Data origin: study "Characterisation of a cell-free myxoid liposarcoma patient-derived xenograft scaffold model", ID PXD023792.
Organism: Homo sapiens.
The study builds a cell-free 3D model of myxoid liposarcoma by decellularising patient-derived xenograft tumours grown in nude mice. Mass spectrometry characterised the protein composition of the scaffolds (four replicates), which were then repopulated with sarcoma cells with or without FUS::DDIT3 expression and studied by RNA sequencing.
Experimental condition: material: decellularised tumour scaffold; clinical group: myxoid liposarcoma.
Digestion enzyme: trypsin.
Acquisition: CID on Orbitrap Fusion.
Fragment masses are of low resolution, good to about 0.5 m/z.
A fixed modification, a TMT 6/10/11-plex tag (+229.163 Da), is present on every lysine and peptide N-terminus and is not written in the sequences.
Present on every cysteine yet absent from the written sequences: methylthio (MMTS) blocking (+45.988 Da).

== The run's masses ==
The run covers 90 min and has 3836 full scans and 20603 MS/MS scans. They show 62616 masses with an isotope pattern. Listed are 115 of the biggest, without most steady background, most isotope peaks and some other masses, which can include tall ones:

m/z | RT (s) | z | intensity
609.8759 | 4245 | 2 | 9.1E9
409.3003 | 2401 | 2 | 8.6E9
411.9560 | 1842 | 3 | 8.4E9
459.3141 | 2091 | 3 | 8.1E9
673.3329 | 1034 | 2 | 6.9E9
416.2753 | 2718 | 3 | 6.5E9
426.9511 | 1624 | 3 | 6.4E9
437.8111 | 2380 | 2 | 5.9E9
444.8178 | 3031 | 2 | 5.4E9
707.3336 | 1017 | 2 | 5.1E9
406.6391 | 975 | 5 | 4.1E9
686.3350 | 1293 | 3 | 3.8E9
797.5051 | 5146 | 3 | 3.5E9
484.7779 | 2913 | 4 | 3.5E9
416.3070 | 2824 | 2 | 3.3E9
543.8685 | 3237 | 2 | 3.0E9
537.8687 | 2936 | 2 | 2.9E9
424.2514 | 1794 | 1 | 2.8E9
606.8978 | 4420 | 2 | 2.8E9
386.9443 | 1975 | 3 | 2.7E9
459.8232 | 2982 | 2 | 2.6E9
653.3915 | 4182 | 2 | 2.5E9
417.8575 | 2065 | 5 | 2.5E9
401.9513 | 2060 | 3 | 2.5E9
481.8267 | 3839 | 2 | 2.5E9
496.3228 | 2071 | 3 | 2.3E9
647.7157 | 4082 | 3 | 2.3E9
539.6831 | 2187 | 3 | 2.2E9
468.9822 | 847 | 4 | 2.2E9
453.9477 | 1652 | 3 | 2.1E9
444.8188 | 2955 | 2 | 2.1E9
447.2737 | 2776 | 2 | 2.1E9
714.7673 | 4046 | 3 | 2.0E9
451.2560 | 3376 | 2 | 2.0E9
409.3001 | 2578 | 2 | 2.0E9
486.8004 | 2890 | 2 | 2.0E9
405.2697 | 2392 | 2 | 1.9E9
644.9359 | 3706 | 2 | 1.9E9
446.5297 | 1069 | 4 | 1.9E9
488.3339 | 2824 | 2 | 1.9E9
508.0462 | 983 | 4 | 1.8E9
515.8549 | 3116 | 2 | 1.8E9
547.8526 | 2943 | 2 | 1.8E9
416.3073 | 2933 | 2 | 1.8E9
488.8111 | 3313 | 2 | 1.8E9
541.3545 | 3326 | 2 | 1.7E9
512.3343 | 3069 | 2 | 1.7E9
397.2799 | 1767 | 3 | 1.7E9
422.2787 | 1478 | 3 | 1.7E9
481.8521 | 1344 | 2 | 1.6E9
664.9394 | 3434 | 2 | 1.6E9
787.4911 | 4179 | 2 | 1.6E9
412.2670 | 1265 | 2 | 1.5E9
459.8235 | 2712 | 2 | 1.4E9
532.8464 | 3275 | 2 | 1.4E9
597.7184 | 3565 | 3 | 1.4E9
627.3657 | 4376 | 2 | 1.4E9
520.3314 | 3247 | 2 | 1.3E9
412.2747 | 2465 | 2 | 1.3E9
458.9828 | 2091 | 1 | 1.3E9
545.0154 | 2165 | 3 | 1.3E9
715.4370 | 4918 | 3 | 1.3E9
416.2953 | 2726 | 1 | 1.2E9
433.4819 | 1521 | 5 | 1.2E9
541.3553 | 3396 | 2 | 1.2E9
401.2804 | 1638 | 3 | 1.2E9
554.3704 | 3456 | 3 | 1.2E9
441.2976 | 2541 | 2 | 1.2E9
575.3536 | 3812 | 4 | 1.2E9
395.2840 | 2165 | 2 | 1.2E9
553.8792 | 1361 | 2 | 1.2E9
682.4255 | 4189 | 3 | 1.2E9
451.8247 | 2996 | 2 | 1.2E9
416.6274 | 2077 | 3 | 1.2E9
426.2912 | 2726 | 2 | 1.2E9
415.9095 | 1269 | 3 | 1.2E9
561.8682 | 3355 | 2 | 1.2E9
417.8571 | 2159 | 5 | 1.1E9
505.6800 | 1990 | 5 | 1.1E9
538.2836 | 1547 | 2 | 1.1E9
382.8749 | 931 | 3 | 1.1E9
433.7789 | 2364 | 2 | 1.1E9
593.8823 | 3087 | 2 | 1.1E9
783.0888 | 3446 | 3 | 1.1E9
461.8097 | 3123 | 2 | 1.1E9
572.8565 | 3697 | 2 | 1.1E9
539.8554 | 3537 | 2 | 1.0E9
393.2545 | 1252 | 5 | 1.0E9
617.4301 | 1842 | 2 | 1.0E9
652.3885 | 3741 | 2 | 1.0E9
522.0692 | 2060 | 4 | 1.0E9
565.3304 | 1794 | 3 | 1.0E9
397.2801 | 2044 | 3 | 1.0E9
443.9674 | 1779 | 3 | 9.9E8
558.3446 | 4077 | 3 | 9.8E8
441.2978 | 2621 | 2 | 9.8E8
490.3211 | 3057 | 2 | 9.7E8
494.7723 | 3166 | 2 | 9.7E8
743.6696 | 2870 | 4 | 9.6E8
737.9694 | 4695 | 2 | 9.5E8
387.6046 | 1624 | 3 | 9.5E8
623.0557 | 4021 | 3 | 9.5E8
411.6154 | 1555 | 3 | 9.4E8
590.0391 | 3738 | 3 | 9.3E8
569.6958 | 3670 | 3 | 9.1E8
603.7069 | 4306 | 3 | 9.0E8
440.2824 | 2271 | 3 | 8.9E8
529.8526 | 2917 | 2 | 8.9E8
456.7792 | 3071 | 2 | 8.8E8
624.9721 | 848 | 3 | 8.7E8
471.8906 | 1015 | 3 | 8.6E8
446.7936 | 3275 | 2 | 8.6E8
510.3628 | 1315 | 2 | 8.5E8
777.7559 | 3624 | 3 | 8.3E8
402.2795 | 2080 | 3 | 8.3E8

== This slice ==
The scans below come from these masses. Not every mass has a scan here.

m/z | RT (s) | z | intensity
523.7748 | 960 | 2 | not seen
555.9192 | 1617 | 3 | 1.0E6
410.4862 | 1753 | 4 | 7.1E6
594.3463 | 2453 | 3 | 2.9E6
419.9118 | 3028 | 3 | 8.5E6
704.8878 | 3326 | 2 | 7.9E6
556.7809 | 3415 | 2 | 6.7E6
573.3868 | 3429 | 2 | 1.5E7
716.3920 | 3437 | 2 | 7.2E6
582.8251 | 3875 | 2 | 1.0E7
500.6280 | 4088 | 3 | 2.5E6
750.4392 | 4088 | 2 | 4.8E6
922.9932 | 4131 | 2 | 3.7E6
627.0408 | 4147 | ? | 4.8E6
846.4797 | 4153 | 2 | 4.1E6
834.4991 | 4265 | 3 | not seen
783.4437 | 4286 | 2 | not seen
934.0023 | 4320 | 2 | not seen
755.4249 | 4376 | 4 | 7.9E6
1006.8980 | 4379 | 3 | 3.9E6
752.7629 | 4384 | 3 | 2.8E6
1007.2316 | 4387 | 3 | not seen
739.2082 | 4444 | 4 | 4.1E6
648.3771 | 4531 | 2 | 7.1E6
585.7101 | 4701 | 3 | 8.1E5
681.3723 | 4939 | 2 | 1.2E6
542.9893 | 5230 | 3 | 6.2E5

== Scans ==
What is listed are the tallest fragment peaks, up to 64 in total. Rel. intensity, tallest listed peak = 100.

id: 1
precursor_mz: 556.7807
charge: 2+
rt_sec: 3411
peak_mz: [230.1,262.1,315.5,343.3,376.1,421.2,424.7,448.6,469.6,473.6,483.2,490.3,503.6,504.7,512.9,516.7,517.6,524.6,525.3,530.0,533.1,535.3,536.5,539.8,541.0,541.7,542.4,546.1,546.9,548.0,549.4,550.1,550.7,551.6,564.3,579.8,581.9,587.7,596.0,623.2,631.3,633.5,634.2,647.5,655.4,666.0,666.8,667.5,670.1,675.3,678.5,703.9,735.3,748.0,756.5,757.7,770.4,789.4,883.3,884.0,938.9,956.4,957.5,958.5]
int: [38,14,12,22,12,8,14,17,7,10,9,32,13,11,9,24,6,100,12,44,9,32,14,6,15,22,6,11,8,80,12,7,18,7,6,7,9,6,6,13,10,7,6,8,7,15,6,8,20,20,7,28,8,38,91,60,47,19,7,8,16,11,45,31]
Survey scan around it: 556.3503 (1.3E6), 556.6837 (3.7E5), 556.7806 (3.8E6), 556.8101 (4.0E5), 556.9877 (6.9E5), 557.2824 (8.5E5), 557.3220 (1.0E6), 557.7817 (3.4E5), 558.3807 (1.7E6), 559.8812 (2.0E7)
Interpretation: LFGQNCR
Conf.: 0.98
Peak labels: {"a1": 315.5, "b1": 343.3, "y3-NH3": 421.2, "b2": 490.3, "precursor-H2O 2+": 548.0, "y5": 623.2, "a4": 647.5, "b4": 675.3, "y6": 770.4, "b5": 789.4}

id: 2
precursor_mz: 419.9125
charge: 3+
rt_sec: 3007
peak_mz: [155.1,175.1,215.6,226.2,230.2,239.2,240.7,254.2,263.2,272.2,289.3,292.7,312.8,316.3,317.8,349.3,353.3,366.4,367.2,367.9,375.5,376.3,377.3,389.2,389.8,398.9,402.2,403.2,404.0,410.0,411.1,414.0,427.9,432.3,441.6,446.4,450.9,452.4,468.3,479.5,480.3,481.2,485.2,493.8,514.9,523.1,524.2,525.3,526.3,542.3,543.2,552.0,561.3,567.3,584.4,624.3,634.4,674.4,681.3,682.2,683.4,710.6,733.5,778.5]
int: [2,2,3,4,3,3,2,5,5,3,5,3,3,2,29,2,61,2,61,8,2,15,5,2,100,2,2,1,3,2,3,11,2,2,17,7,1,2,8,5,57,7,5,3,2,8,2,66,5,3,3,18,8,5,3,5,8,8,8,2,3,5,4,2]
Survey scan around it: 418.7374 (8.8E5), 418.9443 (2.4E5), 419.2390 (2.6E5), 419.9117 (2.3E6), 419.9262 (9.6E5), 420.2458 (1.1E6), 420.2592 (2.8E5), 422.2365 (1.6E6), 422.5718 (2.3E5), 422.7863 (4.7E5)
Interpretation: HLPGVCK
Conf.: 0.99
Peak labels: {"b4 2+": 317.8, "b1 or b5 2+": 367.2, "y1": 376.3, "y1 13C": 377.3, "y5 2+": 389.8, "precursor-H2O 3+": 414.0, "b6 2+": 441.6, "b2": 480.3, "b2 13C": 481.2, "y2": 525.3, "y2 13C": 526.3, "y3": 624.3, "b4": 634.4, "y4": 681.3, "y4 13C": 682.2, "b5": 733.5}

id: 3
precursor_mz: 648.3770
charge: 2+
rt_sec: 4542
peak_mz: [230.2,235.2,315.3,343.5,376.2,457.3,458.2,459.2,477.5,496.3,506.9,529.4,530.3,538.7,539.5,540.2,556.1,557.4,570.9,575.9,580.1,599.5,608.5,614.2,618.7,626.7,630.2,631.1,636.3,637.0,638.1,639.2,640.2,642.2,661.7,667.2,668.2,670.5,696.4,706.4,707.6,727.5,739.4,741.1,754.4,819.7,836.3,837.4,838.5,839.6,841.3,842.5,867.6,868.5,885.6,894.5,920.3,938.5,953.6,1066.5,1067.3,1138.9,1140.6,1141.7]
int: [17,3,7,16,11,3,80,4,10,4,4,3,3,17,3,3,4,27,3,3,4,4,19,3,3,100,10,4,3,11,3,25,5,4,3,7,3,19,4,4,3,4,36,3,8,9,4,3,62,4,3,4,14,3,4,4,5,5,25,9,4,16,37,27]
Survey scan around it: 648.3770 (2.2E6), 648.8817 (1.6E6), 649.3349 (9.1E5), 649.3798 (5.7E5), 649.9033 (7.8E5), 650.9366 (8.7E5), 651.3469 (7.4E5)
Interpretation: LDVLCTK
Conf.: 0.99
Peak labels: {"a1": 315.3, "b1": 343.5, "y1": 376.2, "b2": 458.2, "b2 13C": 459.2, "y2": 477.5, "a3": 529.4, "b3": 557.4, "y3-H2O": 608.5, "y3": 626.7, "precursor-H2O 2+": 639.2, "b4": 670.5, "y4": 739.4, "b5": 819.7, "y5": 838.5, "y5 13C": 839.6, "y6": 953.6}

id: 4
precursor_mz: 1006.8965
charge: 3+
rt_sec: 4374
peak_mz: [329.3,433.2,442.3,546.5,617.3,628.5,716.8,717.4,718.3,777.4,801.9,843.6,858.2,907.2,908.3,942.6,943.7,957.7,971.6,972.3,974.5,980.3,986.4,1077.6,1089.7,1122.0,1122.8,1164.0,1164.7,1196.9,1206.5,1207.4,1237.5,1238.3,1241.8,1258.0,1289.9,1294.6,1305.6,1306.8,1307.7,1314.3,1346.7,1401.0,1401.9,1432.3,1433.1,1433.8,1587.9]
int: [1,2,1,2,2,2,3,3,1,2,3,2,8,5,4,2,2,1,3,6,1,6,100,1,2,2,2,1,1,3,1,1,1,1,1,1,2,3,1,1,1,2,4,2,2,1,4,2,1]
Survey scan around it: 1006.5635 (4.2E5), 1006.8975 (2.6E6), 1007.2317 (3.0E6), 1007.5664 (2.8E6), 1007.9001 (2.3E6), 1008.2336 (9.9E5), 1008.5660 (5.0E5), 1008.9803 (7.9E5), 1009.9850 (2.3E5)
Interpretation: VLSVCPSNKPAIVEAGGM[Oxidation]QALGK
Conf.: 0.99
Peak labels: {"y3": 546.5, "b13 2+": 907.2, "b14 2+": 971.6}

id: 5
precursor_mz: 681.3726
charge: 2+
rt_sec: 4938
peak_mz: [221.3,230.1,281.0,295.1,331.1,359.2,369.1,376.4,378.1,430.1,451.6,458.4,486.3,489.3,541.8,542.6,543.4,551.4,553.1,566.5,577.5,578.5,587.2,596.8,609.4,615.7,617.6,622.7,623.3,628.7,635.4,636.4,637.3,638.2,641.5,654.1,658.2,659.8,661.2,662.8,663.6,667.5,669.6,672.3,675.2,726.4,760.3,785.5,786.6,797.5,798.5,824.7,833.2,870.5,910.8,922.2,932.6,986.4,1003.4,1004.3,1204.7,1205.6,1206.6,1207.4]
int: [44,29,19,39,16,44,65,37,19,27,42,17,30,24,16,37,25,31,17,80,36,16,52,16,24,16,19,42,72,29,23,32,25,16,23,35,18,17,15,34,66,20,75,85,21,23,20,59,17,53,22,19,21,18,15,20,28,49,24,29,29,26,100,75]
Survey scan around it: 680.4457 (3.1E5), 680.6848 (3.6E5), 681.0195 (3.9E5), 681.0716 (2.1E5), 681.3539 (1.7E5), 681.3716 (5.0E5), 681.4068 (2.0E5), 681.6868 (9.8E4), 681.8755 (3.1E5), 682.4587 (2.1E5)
Interpretation: EAFCFLK
Conf.: 0.99
Peak labels: {"a1": 331.1, "b1": 359.2, "y1": 376.4, "b2": 430.1, "y2": 489.3, "b3": 577.5, "b3 13C": 578.5, "y3": 636.4, "precursor-H2O 2+": 672.3, "b4": 726.4, "y4": 785.5, "y4 13C": 786.6, "y5": 932.6, "b6": 986.4, "y6": 1003.4}

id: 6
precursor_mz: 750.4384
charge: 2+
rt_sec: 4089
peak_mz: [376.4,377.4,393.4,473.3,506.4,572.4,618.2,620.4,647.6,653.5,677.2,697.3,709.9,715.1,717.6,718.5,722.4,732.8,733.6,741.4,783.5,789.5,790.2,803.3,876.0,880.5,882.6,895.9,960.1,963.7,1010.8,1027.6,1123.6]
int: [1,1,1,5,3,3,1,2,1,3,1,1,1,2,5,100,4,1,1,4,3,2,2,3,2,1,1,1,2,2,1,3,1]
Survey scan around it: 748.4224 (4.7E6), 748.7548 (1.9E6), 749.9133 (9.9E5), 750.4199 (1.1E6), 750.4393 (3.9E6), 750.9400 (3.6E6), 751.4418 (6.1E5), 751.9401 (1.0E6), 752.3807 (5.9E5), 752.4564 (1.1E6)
Interpretation: M[Oxidation]IQVYFPK
Conf.: 0.90
Peak labels: {"y2": 473.3, "b4": 717.6, "precursor-H2O 2+": 741.4, "y4": 783.5, "b6": 1027.6}

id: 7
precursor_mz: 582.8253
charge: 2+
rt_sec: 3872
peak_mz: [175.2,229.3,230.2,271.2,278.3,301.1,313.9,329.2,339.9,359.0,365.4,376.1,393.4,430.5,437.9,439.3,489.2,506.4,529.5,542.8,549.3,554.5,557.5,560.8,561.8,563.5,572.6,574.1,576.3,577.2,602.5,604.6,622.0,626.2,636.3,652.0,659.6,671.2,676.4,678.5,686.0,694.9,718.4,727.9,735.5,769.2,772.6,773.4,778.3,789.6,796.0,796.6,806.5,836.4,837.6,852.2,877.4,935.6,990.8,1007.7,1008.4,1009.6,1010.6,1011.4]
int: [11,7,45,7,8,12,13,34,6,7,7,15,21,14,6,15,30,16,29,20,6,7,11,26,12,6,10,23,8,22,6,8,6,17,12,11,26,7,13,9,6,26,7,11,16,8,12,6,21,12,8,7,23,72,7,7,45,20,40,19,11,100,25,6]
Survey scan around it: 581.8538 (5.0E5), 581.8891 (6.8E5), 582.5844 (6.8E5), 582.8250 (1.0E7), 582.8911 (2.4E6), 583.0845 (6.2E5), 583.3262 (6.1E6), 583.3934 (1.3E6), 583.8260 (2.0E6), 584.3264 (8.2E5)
Interpretation: VTVCQALR
Conf.: 0.99
Peak labels: {"y1": 175.2, "y2-NH3": 271.2, "a1": 301.1, "b1": 329.2, "b2": 430.5, "b3": 529.5, "precursor-H2O 2+": 574.1, "y5": 636.3, "b4": 678.5, "y6-NH3": 718.4, "y6": 735.5, "b5": 806.5, "y7": 836.4, "y7 13C": 837.6, "b6": 877.4, "b7": 990.8}

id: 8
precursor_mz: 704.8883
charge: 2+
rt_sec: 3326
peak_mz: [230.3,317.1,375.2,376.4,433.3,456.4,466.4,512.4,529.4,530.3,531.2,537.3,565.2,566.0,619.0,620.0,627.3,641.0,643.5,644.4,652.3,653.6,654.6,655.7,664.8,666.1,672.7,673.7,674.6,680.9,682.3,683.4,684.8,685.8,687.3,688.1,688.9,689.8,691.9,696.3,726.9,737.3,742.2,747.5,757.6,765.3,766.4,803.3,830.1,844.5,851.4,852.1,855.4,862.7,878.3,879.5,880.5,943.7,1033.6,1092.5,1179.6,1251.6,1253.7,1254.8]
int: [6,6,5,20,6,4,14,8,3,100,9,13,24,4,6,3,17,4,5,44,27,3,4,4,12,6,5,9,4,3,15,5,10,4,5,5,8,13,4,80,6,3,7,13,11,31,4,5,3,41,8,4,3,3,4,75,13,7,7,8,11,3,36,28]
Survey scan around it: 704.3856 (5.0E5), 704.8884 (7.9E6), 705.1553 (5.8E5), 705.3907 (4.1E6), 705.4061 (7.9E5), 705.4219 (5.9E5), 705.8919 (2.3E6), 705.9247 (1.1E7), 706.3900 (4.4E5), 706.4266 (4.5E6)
Interpretation: SCVSLNPGK
Conf.: 0.99
Peak labels: {"b1": 317.1, "y1": 376.4, "y2": 433.3, "b2": 466.4, "y3-H2O": 512.4, "y3": 530.3, "y3 13C": 531.2, "a3": 537.3, "b3": 565.2, "b3 13C": 566.0, "y4-NH3": 627.3, "y4": 644.4, "b4": 652.3, "b5-H2O": 747.5, "y5": 757.6, "b5": 765.3, "b5 13C": 766.4, "y6": 844.5, "a6": 851.4, "b6": 879.5, "b6 13C": 880.5, "y7": 943.7, "b8": 1033.6, "y8": 1092.5}

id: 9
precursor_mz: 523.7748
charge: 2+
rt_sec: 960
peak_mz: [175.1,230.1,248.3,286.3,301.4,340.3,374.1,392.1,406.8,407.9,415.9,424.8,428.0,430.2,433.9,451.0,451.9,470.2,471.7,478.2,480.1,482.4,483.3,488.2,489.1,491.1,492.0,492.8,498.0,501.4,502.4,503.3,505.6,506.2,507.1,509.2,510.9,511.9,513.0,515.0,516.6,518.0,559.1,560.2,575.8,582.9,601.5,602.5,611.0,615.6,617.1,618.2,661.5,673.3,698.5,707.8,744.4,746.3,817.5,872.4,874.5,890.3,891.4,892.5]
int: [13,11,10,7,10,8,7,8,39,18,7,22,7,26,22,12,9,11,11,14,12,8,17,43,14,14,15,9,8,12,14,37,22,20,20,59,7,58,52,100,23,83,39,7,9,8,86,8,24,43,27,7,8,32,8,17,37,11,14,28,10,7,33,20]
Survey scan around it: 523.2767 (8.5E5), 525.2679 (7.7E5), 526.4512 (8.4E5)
Interpretation: AEENAQR
Conf.: 0.99
Peak labels: {"y1": 175.1, "y3": 374.1, "b2": 430.2, "y4": 488.2, "y4 13C": 489.1, "precursor-H2O 2+": 515.0, "b3": 559.1, "b3 13C": 560.2, "y5": 617.1, "y5 13C": 618.2, "b4": 673.3, "b5": 744.4, "y6": 746.3, "b6": 872.4}

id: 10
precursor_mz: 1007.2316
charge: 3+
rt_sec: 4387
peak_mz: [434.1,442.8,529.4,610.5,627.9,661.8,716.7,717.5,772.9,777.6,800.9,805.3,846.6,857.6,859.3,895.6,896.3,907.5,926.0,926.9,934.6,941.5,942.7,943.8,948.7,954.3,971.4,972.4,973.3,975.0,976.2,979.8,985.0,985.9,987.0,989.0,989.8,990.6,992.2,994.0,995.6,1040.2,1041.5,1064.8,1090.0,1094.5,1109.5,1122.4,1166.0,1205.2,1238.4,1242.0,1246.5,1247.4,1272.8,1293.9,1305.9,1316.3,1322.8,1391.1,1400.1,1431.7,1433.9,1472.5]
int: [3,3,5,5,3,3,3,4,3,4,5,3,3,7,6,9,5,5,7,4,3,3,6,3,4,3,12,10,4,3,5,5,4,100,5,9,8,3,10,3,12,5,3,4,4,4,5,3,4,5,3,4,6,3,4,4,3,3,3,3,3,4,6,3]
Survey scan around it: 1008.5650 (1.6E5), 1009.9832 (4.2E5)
Interpretation: VLSVCPSNKPAIVEAGGM[Oxidation]QALGK via the M+1 peak
Conf.: 0.65
Peak labels: {"b5": 777.6, "b14 2+": 971.4, "b21 2+": 1293.9}

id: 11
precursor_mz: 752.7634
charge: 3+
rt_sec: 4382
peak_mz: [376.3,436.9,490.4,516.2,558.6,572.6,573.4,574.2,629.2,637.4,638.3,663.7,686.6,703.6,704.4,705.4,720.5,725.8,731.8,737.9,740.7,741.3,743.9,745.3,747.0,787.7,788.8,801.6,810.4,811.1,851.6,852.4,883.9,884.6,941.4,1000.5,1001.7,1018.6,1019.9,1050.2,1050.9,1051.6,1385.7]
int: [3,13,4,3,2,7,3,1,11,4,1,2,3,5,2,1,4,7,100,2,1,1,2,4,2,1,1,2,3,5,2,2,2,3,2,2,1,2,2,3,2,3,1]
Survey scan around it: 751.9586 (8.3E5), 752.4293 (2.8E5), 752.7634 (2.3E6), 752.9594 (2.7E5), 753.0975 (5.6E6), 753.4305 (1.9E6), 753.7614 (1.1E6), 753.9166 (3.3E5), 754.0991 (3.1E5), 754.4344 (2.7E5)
Interpretation: GLKDGTILCTLM[Oxidation]NK
Conf.: 0.99
Peak labels: {"y1": 376.3, "b4 2+": 436.9, "y2": 490.4, "b7 2+": 572.6, "b8 2+": 629.2, "y3": 637.4, "y3 13C": 638.3, "b9 2+": 703.6, "b11-H2O 2+": 801.6, "b11 2+": 810.4, "b12 2+": 883.9}

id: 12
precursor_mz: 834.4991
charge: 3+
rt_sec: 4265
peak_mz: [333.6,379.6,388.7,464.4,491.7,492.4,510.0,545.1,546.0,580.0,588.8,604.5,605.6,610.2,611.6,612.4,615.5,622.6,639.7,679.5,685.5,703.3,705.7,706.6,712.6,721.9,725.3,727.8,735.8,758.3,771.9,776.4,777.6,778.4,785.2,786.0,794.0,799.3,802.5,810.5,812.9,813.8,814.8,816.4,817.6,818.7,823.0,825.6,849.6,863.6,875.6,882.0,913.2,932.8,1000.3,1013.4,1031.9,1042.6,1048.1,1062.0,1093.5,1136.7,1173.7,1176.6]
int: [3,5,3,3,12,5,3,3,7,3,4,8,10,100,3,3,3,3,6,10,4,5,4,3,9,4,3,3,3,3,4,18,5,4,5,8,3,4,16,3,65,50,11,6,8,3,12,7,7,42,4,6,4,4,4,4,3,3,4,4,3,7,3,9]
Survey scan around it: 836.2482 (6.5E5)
Interpretation: SWETKPGLLVGVPGM[Oxidation]VK
Conf.: 0.98
Peak labels: {"y4 or b8 2+": 679.5, "y5": 776.4, "b10 2+": 786.0, "b12 2+": 863.6, "y6": 875.6, "y15 2+": 1000.3}

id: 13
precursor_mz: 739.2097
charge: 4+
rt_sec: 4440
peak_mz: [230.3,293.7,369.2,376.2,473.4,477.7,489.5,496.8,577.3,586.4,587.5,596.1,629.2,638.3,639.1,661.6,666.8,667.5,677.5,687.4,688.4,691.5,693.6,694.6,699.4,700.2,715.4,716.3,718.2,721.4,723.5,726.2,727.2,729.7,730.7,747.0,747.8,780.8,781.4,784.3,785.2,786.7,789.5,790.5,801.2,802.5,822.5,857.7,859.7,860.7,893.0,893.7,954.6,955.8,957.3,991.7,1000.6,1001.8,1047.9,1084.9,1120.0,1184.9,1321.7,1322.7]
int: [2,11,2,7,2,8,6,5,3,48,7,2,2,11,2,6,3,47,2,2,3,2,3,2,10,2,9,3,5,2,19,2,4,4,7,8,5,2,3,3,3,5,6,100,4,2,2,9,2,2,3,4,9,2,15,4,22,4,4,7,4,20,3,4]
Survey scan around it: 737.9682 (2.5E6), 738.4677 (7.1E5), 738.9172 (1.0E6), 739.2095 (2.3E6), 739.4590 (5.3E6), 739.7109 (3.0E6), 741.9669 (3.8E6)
Interpretation: KVSEIKDILAQSPAAEPLK
Conf.: 0.99
Peak labels: {"y3 2+": 293.7, "y1": 376.2, "y2": 489.5, "y3": 586.4, "b12 3+": 667.5, "y11 2+": 677.5, "y4": 715.4, "y4 13C": 716.3, "b14 3+": 723.5, "y5": 786.7, "b16 3+": 790.5, "b8 2+": 801.2, "y6 or b9 2+": 857.7, "b10 2+": 893.0, "y7": 954.6, "y7 13C": 955.8, "b11 2+": 957.3, "b12 2+": 1000.6, "b14 2+": 1084.9, "b16 2+": 1184.9}

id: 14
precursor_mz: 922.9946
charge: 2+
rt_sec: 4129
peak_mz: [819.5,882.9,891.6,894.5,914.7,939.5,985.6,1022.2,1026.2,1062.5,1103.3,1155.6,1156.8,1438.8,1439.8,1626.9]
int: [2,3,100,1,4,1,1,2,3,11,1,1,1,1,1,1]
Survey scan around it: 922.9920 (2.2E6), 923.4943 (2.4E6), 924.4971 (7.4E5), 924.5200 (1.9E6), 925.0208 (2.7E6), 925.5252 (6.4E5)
Interpretation: LM[Oxidation]SINYLGSVYPSR
Conf.: 0.60
Peak labels: {"b7-H2O": 1062.5}

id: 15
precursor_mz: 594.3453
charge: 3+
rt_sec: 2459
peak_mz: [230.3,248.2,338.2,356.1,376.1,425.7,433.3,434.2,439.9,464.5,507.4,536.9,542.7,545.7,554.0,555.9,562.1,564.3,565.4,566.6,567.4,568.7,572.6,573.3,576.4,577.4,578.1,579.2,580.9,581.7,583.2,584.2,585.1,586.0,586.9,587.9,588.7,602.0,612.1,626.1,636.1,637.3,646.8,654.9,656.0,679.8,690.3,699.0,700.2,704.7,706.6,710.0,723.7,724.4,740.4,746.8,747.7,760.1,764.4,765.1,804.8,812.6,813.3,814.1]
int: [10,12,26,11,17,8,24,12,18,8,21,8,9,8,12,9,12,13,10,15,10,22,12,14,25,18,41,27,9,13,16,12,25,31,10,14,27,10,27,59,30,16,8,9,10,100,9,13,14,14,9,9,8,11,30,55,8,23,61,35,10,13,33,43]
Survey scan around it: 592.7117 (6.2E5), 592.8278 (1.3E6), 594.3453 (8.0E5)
Interpretation: unassigned

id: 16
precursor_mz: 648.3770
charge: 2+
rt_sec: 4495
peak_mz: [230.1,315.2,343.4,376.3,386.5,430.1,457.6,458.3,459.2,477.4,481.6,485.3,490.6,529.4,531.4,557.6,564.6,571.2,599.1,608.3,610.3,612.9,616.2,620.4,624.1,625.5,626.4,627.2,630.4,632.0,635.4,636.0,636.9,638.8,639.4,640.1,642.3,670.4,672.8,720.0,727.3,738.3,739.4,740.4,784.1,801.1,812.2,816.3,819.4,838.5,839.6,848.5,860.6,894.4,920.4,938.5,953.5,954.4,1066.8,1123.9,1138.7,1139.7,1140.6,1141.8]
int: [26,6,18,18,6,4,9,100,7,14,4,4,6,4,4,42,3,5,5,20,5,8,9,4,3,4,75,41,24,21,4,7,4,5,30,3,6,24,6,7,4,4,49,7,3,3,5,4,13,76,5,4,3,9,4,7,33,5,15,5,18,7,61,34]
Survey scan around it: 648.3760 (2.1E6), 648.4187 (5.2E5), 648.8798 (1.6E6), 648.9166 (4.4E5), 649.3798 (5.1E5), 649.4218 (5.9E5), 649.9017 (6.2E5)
The same precursor as scan 3. The peaks in common include scan 3's b2, b4, b5, y1, y3, y4, y5 and y6.
Interpretation: LDVLCTK
Conf.: 0.99
Peak labels: {"a1": 315.2, "b1": 343.4, "y1": 376.3, "b2": 458.3, "b2 13C": 459.2, "y2 or y6 2+": 477.4, "a3": 529.4, "y3-H2O": 608.3, "y3": 626.4, "precursor-H2O 2+": 639.4, "b4": 670.4, "y4": 739.4, "y4 13C": 740.4, "b5": 819.4, "y5": 838.5, "y5 13C": 839.6, "b6": 920.4, "y6": 953.5, "y6 13C": 954.4}

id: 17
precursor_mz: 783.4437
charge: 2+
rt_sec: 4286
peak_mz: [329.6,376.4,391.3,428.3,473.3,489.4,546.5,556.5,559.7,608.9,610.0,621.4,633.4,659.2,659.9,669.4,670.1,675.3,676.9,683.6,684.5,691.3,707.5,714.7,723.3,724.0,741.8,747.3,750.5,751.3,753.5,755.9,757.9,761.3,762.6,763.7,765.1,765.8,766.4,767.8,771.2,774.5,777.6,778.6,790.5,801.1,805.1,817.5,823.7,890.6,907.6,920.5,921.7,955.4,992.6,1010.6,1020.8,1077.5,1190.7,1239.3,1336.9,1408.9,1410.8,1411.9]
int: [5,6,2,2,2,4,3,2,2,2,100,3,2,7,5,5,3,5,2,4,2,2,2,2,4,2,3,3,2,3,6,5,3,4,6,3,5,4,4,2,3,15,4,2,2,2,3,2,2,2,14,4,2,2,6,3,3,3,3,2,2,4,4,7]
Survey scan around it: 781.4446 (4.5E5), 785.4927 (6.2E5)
Interpretation: VVQCSDLGLK
Conf.: 0.99
Peak labels: {"y1": 376.4, "b2": 428.3, "y2": 489.4, "y3": 546.5, "b3": 556.5, "b6-NH3": 890.6, "b6": 907.6, "y7": 1010.6, "b7": 1020.8, "b8": 1077.5, "b9": 1190.7}

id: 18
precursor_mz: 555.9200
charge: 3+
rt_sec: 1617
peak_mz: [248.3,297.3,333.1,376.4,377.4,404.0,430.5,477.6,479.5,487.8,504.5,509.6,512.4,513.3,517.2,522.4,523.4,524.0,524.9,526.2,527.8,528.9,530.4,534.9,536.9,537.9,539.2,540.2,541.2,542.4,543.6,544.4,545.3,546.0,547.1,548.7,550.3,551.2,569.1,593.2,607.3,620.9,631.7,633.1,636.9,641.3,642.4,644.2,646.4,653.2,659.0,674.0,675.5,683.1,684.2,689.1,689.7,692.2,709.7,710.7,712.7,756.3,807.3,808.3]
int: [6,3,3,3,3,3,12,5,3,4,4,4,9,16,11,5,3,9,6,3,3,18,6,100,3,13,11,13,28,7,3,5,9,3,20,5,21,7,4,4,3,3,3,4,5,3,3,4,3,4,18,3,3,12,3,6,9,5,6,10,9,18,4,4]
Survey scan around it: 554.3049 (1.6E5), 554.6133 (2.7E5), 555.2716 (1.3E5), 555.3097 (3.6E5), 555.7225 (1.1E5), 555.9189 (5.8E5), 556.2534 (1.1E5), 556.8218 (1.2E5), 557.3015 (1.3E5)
Interpretation: TM[Oxidation]DVDM[Oxidation]AEEHAR
Conf.: 0.99
Peak labels: {"y7 2+": 430.5, "y4": 512.4, "b7 2+": 513.3, "precursor-H2O 3+": 550.3, "b3": 593.2, "y5": 641.3, "b4": 692.2, "b10 2+": 710.7, "b5": 807.3}

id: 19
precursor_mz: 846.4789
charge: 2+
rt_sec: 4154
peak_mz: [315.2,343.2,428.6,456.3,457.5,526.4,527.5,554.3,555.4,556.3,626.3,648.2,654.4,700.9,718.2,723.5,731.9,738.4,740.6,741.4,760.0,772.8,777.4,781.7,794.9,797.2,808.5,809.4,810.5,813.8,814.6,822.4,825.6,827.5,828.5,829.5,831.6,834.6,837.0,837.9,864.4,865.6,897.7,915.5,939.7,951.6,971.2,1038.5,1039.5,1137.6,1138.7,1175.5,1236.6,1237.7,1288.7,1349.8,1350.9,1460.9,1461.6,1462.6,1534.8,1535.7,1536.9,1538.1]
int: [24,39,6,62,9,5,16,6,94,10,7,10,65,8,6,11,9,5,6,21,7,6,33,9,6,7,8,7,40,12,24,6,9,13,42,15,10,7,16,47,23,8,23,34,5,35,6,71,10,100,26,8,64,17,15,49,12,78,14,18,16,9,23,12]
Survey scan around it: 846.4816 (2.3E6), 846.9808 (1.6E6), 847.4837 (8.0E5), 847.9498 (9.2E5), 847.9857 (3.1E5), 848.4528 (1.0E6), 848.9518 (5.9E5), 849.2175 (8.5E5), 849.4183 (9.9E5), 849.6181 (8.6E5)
Interpretation: LLVVSSSPYLGDGR
Conf.: 0.99
Peak labels: {"a1": 315.2, "b1": 343.2, "b2": 456.3, "b2 13C": 457.5, "a3": 527.5, "b3": 555.4, "b3 13C": 556.3, "a4": 626.3, "b4": 654.4, "b5-H2O": 723.5, "b5": 741.4, "y7": 777.4, "b6-H2O": 810.5, "b6": 828.5, "b6 13C": 829.5, "precursor-H2O 2+": 837.9, "y8": 864.4, "b7": 915.5, "y9": 951.6, "y10": 1038.5, "y10 13C": 1039.5, "y11": 1137.6, "y11 13C": 1138.7, "b9": 1175.5, "y12": 1236.6, "y12 13C": 1237.7, "b10": 1288.7, "y13": 1349.8, "y13 13C": 1350.9, "b12": 1460.9}

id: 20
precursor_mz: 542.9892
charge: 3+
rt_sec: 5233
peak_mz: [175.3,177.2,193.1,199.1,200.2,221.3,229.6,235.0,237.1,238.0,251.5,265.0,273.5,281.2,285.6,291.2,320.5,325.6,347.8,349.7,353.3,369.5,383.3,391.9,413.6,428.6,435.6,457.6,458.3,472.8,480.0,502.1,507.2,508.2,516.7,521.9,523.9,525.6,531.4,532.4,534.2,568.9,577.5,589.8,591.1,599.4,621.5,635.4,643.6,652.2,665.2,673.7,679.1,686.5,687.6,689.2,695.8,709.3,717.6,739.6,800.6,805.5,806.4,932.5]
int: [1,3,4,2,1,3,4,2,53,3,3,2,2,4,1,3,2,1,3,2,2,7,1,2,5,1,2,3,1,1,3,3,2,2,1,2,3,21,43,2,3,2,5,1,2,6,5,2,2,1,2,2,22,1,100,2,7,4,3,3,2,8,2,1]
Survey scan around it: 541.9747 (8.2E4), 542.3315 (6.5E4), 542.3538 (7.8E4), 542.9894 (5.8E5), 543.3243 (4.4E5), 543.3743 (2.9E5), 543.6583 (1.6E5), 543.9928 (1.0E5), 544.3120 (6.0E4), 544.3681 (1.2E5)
Interpretation: unassigned

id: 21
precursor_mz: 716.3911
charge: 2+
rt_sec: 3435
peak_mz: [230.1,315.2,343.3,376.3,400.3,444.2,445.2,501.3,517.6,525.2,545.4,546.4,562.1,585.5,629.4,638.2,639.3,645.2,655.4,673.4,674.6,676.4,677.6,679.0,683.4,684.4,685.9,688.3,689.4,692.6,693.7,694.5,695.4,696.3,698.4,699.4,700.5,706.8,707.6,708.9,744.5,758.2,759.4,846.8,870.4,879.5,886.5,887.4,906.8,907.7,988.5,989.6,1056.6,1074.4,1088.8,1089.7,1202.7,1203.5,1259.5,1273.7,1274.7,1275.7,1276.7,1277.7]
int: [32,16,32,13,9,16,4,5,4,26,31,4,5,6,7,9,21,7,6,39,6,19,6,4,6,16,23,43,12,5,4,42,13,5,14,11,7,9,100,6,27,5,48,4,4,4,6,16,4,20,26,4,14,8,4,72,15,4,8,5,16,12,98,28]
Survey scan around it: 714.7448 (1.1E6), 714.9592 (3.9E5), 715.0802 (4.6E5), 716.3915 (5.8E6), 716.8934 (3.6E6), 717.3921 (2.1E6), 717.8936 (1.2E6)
Interpretation: LTTQAYCK
Conf.: 0.99
Peak labels: {"a1": 315.2, "b1": 343.3, "y1": 376.3, "y5 2+ or b2": 444.2, "y2": 525.2, "b3": 545.4, "b3 13C": 546.4, "b4-H2O": 655.4, "b4": 673.4, "b4 13C": 674.6, "y3": 688.3, "y3 13C": 689.4, "precursor-H2O 2+": 707.6, "b5": 744.5, "y4": 759.4, "y5-NH3": 870.4, "a6": 879.5, "y5": 887.4, "y6": 988.5, "y6 13C": 989.6, "b7": 1056.6, "y7": 1089.7}

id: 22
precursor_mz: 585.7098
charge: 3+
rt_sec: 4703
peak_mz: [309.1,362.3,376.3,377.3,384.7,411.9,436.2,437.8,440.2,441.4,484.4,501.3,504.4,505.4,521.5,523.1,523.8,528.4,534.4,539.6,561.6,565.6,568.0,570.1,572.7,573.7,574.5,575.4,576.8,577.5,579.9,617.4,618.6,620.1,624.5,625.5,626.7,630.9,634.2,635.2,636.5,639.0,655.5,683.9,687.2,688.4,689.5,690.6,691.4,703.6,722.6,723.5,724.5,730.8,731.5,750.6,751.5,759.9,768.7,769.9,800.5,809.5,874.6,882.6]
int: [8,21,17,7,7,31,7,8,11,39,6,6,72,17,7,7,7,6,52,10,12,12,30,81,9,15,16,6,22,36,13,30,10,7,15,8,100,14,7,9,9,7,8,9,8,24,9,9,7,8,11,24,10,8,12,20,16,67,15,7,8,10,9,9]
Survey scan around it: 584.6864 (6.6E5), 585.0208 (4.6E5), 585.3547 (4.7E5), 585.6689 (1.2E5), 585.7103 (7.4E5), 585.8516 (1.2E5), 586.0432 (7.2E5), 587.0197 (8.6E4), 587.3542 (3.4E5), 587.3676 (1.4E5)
Interpretation: LAAVALIN[Deamidated]AAIQK
Conf.: 0.98
Peak labels: {"y1": 376.3, "y6 2+": 437.8, "b7 2+": 441.4, "y2": 504.4, "y2 13C": 505.4, "b9 2+": 534.4, "b10 2+": 570.1, "precursor-H2O 3+": 579.9, "y3": 617.4, "b11 2+": 626.7, "b5": 655.5, "y4": 688.4, "y4 13C": 689.5, "b12 2+": 690.6, "b6": 768.7, "y6": 874.6}

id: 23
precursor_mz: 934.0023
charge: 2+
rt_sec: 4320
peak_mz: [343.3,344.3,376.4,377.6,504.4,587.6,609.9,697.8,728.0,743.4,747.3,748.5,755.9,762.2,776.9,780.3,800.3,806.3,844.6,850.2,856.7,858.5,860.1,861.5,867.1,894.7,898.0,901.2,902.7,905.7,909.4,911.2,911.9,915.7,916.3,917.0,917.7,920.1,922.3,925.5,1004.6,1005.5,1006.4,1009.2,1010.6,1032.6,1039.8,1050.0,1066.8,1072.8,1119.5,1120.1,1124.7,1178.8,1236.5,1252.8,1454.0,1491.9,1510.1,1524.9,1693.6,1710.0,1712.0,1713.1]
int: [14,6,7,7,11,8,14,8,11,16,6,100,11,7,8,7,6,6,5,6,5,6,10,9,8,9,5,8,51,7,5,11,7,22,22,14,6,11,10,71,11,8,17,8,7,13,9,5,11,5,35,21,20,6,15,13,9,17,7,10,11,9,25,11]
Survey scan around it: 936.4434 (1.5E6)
Interpretation: LNSAQNCLPFQK
Conf.: 0.99
Peak labels: {"b1": 343.3, "y1": 376.4, "y2": 504.4, "b5": 743.4, "y4": 748.5, "y5-NH3": 844.6, "y5": 861.5, "b7": 1006.4, "y6": 1010.6, "b8": 1119.5, "y7": 1124.7, "y8": 1252.8, "b11": 1491.9, "y11": 1524.9}

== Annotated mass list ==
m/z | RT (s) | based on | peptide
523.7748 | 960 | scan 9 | AEENAQR
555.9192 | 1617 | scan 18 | TM[Oxidation]DVDM[Oxidation]AEEHAR
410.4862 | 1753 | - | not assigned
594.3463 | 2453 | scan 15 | not assigned
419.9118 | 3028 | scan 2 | HLPGVCK
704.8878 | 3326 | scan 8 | SCVSLNPGK
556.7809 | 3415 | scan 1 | LFGQNCR
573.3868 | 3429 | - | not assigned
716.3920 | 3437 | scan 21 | LTTQAYCK
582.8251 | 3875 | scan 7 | VTVCQALR
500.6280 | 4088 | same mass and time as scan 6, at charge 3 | M[Oxidation]IQVYFPK
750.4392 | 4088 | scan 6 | M[Oxidation]IQVYFPK
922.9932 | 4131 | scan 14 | LM[Oxidation]SINYLGSVYPSR (uncertain)
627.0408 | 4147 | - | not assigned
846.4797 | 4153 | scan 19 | LLVVSSSPYLGDGR
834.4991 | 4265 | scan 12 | SWETKPGLLVGVPGM[Oxidation]VK
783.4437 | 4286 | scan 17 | VVQCSDLGLK
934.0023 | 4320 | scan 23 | LNSAQNCLPFQK
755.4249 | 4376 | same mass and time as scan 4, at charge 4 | VLSVCPSNKPAIVEAGGM[Oxidation]QALGK
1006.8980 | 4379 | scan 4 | VLSVCPSNKPAIVEAGGM[Oxidation]QALGK
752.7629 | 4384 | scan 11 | GLKDGTILCTLM[Oxidation]NK
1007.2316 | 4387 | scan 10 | VLSVCPSNKPAIVEAGGM[Oxidation]QALGK via the M+1 peak (uncertain)
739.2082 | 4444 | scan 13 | KVSEIKDILAQSPAAEPLK
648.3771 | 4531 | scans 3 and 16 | LDVLCTK
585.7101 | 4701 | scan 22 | LAAVALIN[Deamidated]AAIQK
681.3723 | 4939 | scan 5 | EAFCFLK
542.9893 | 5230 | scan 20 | not assigned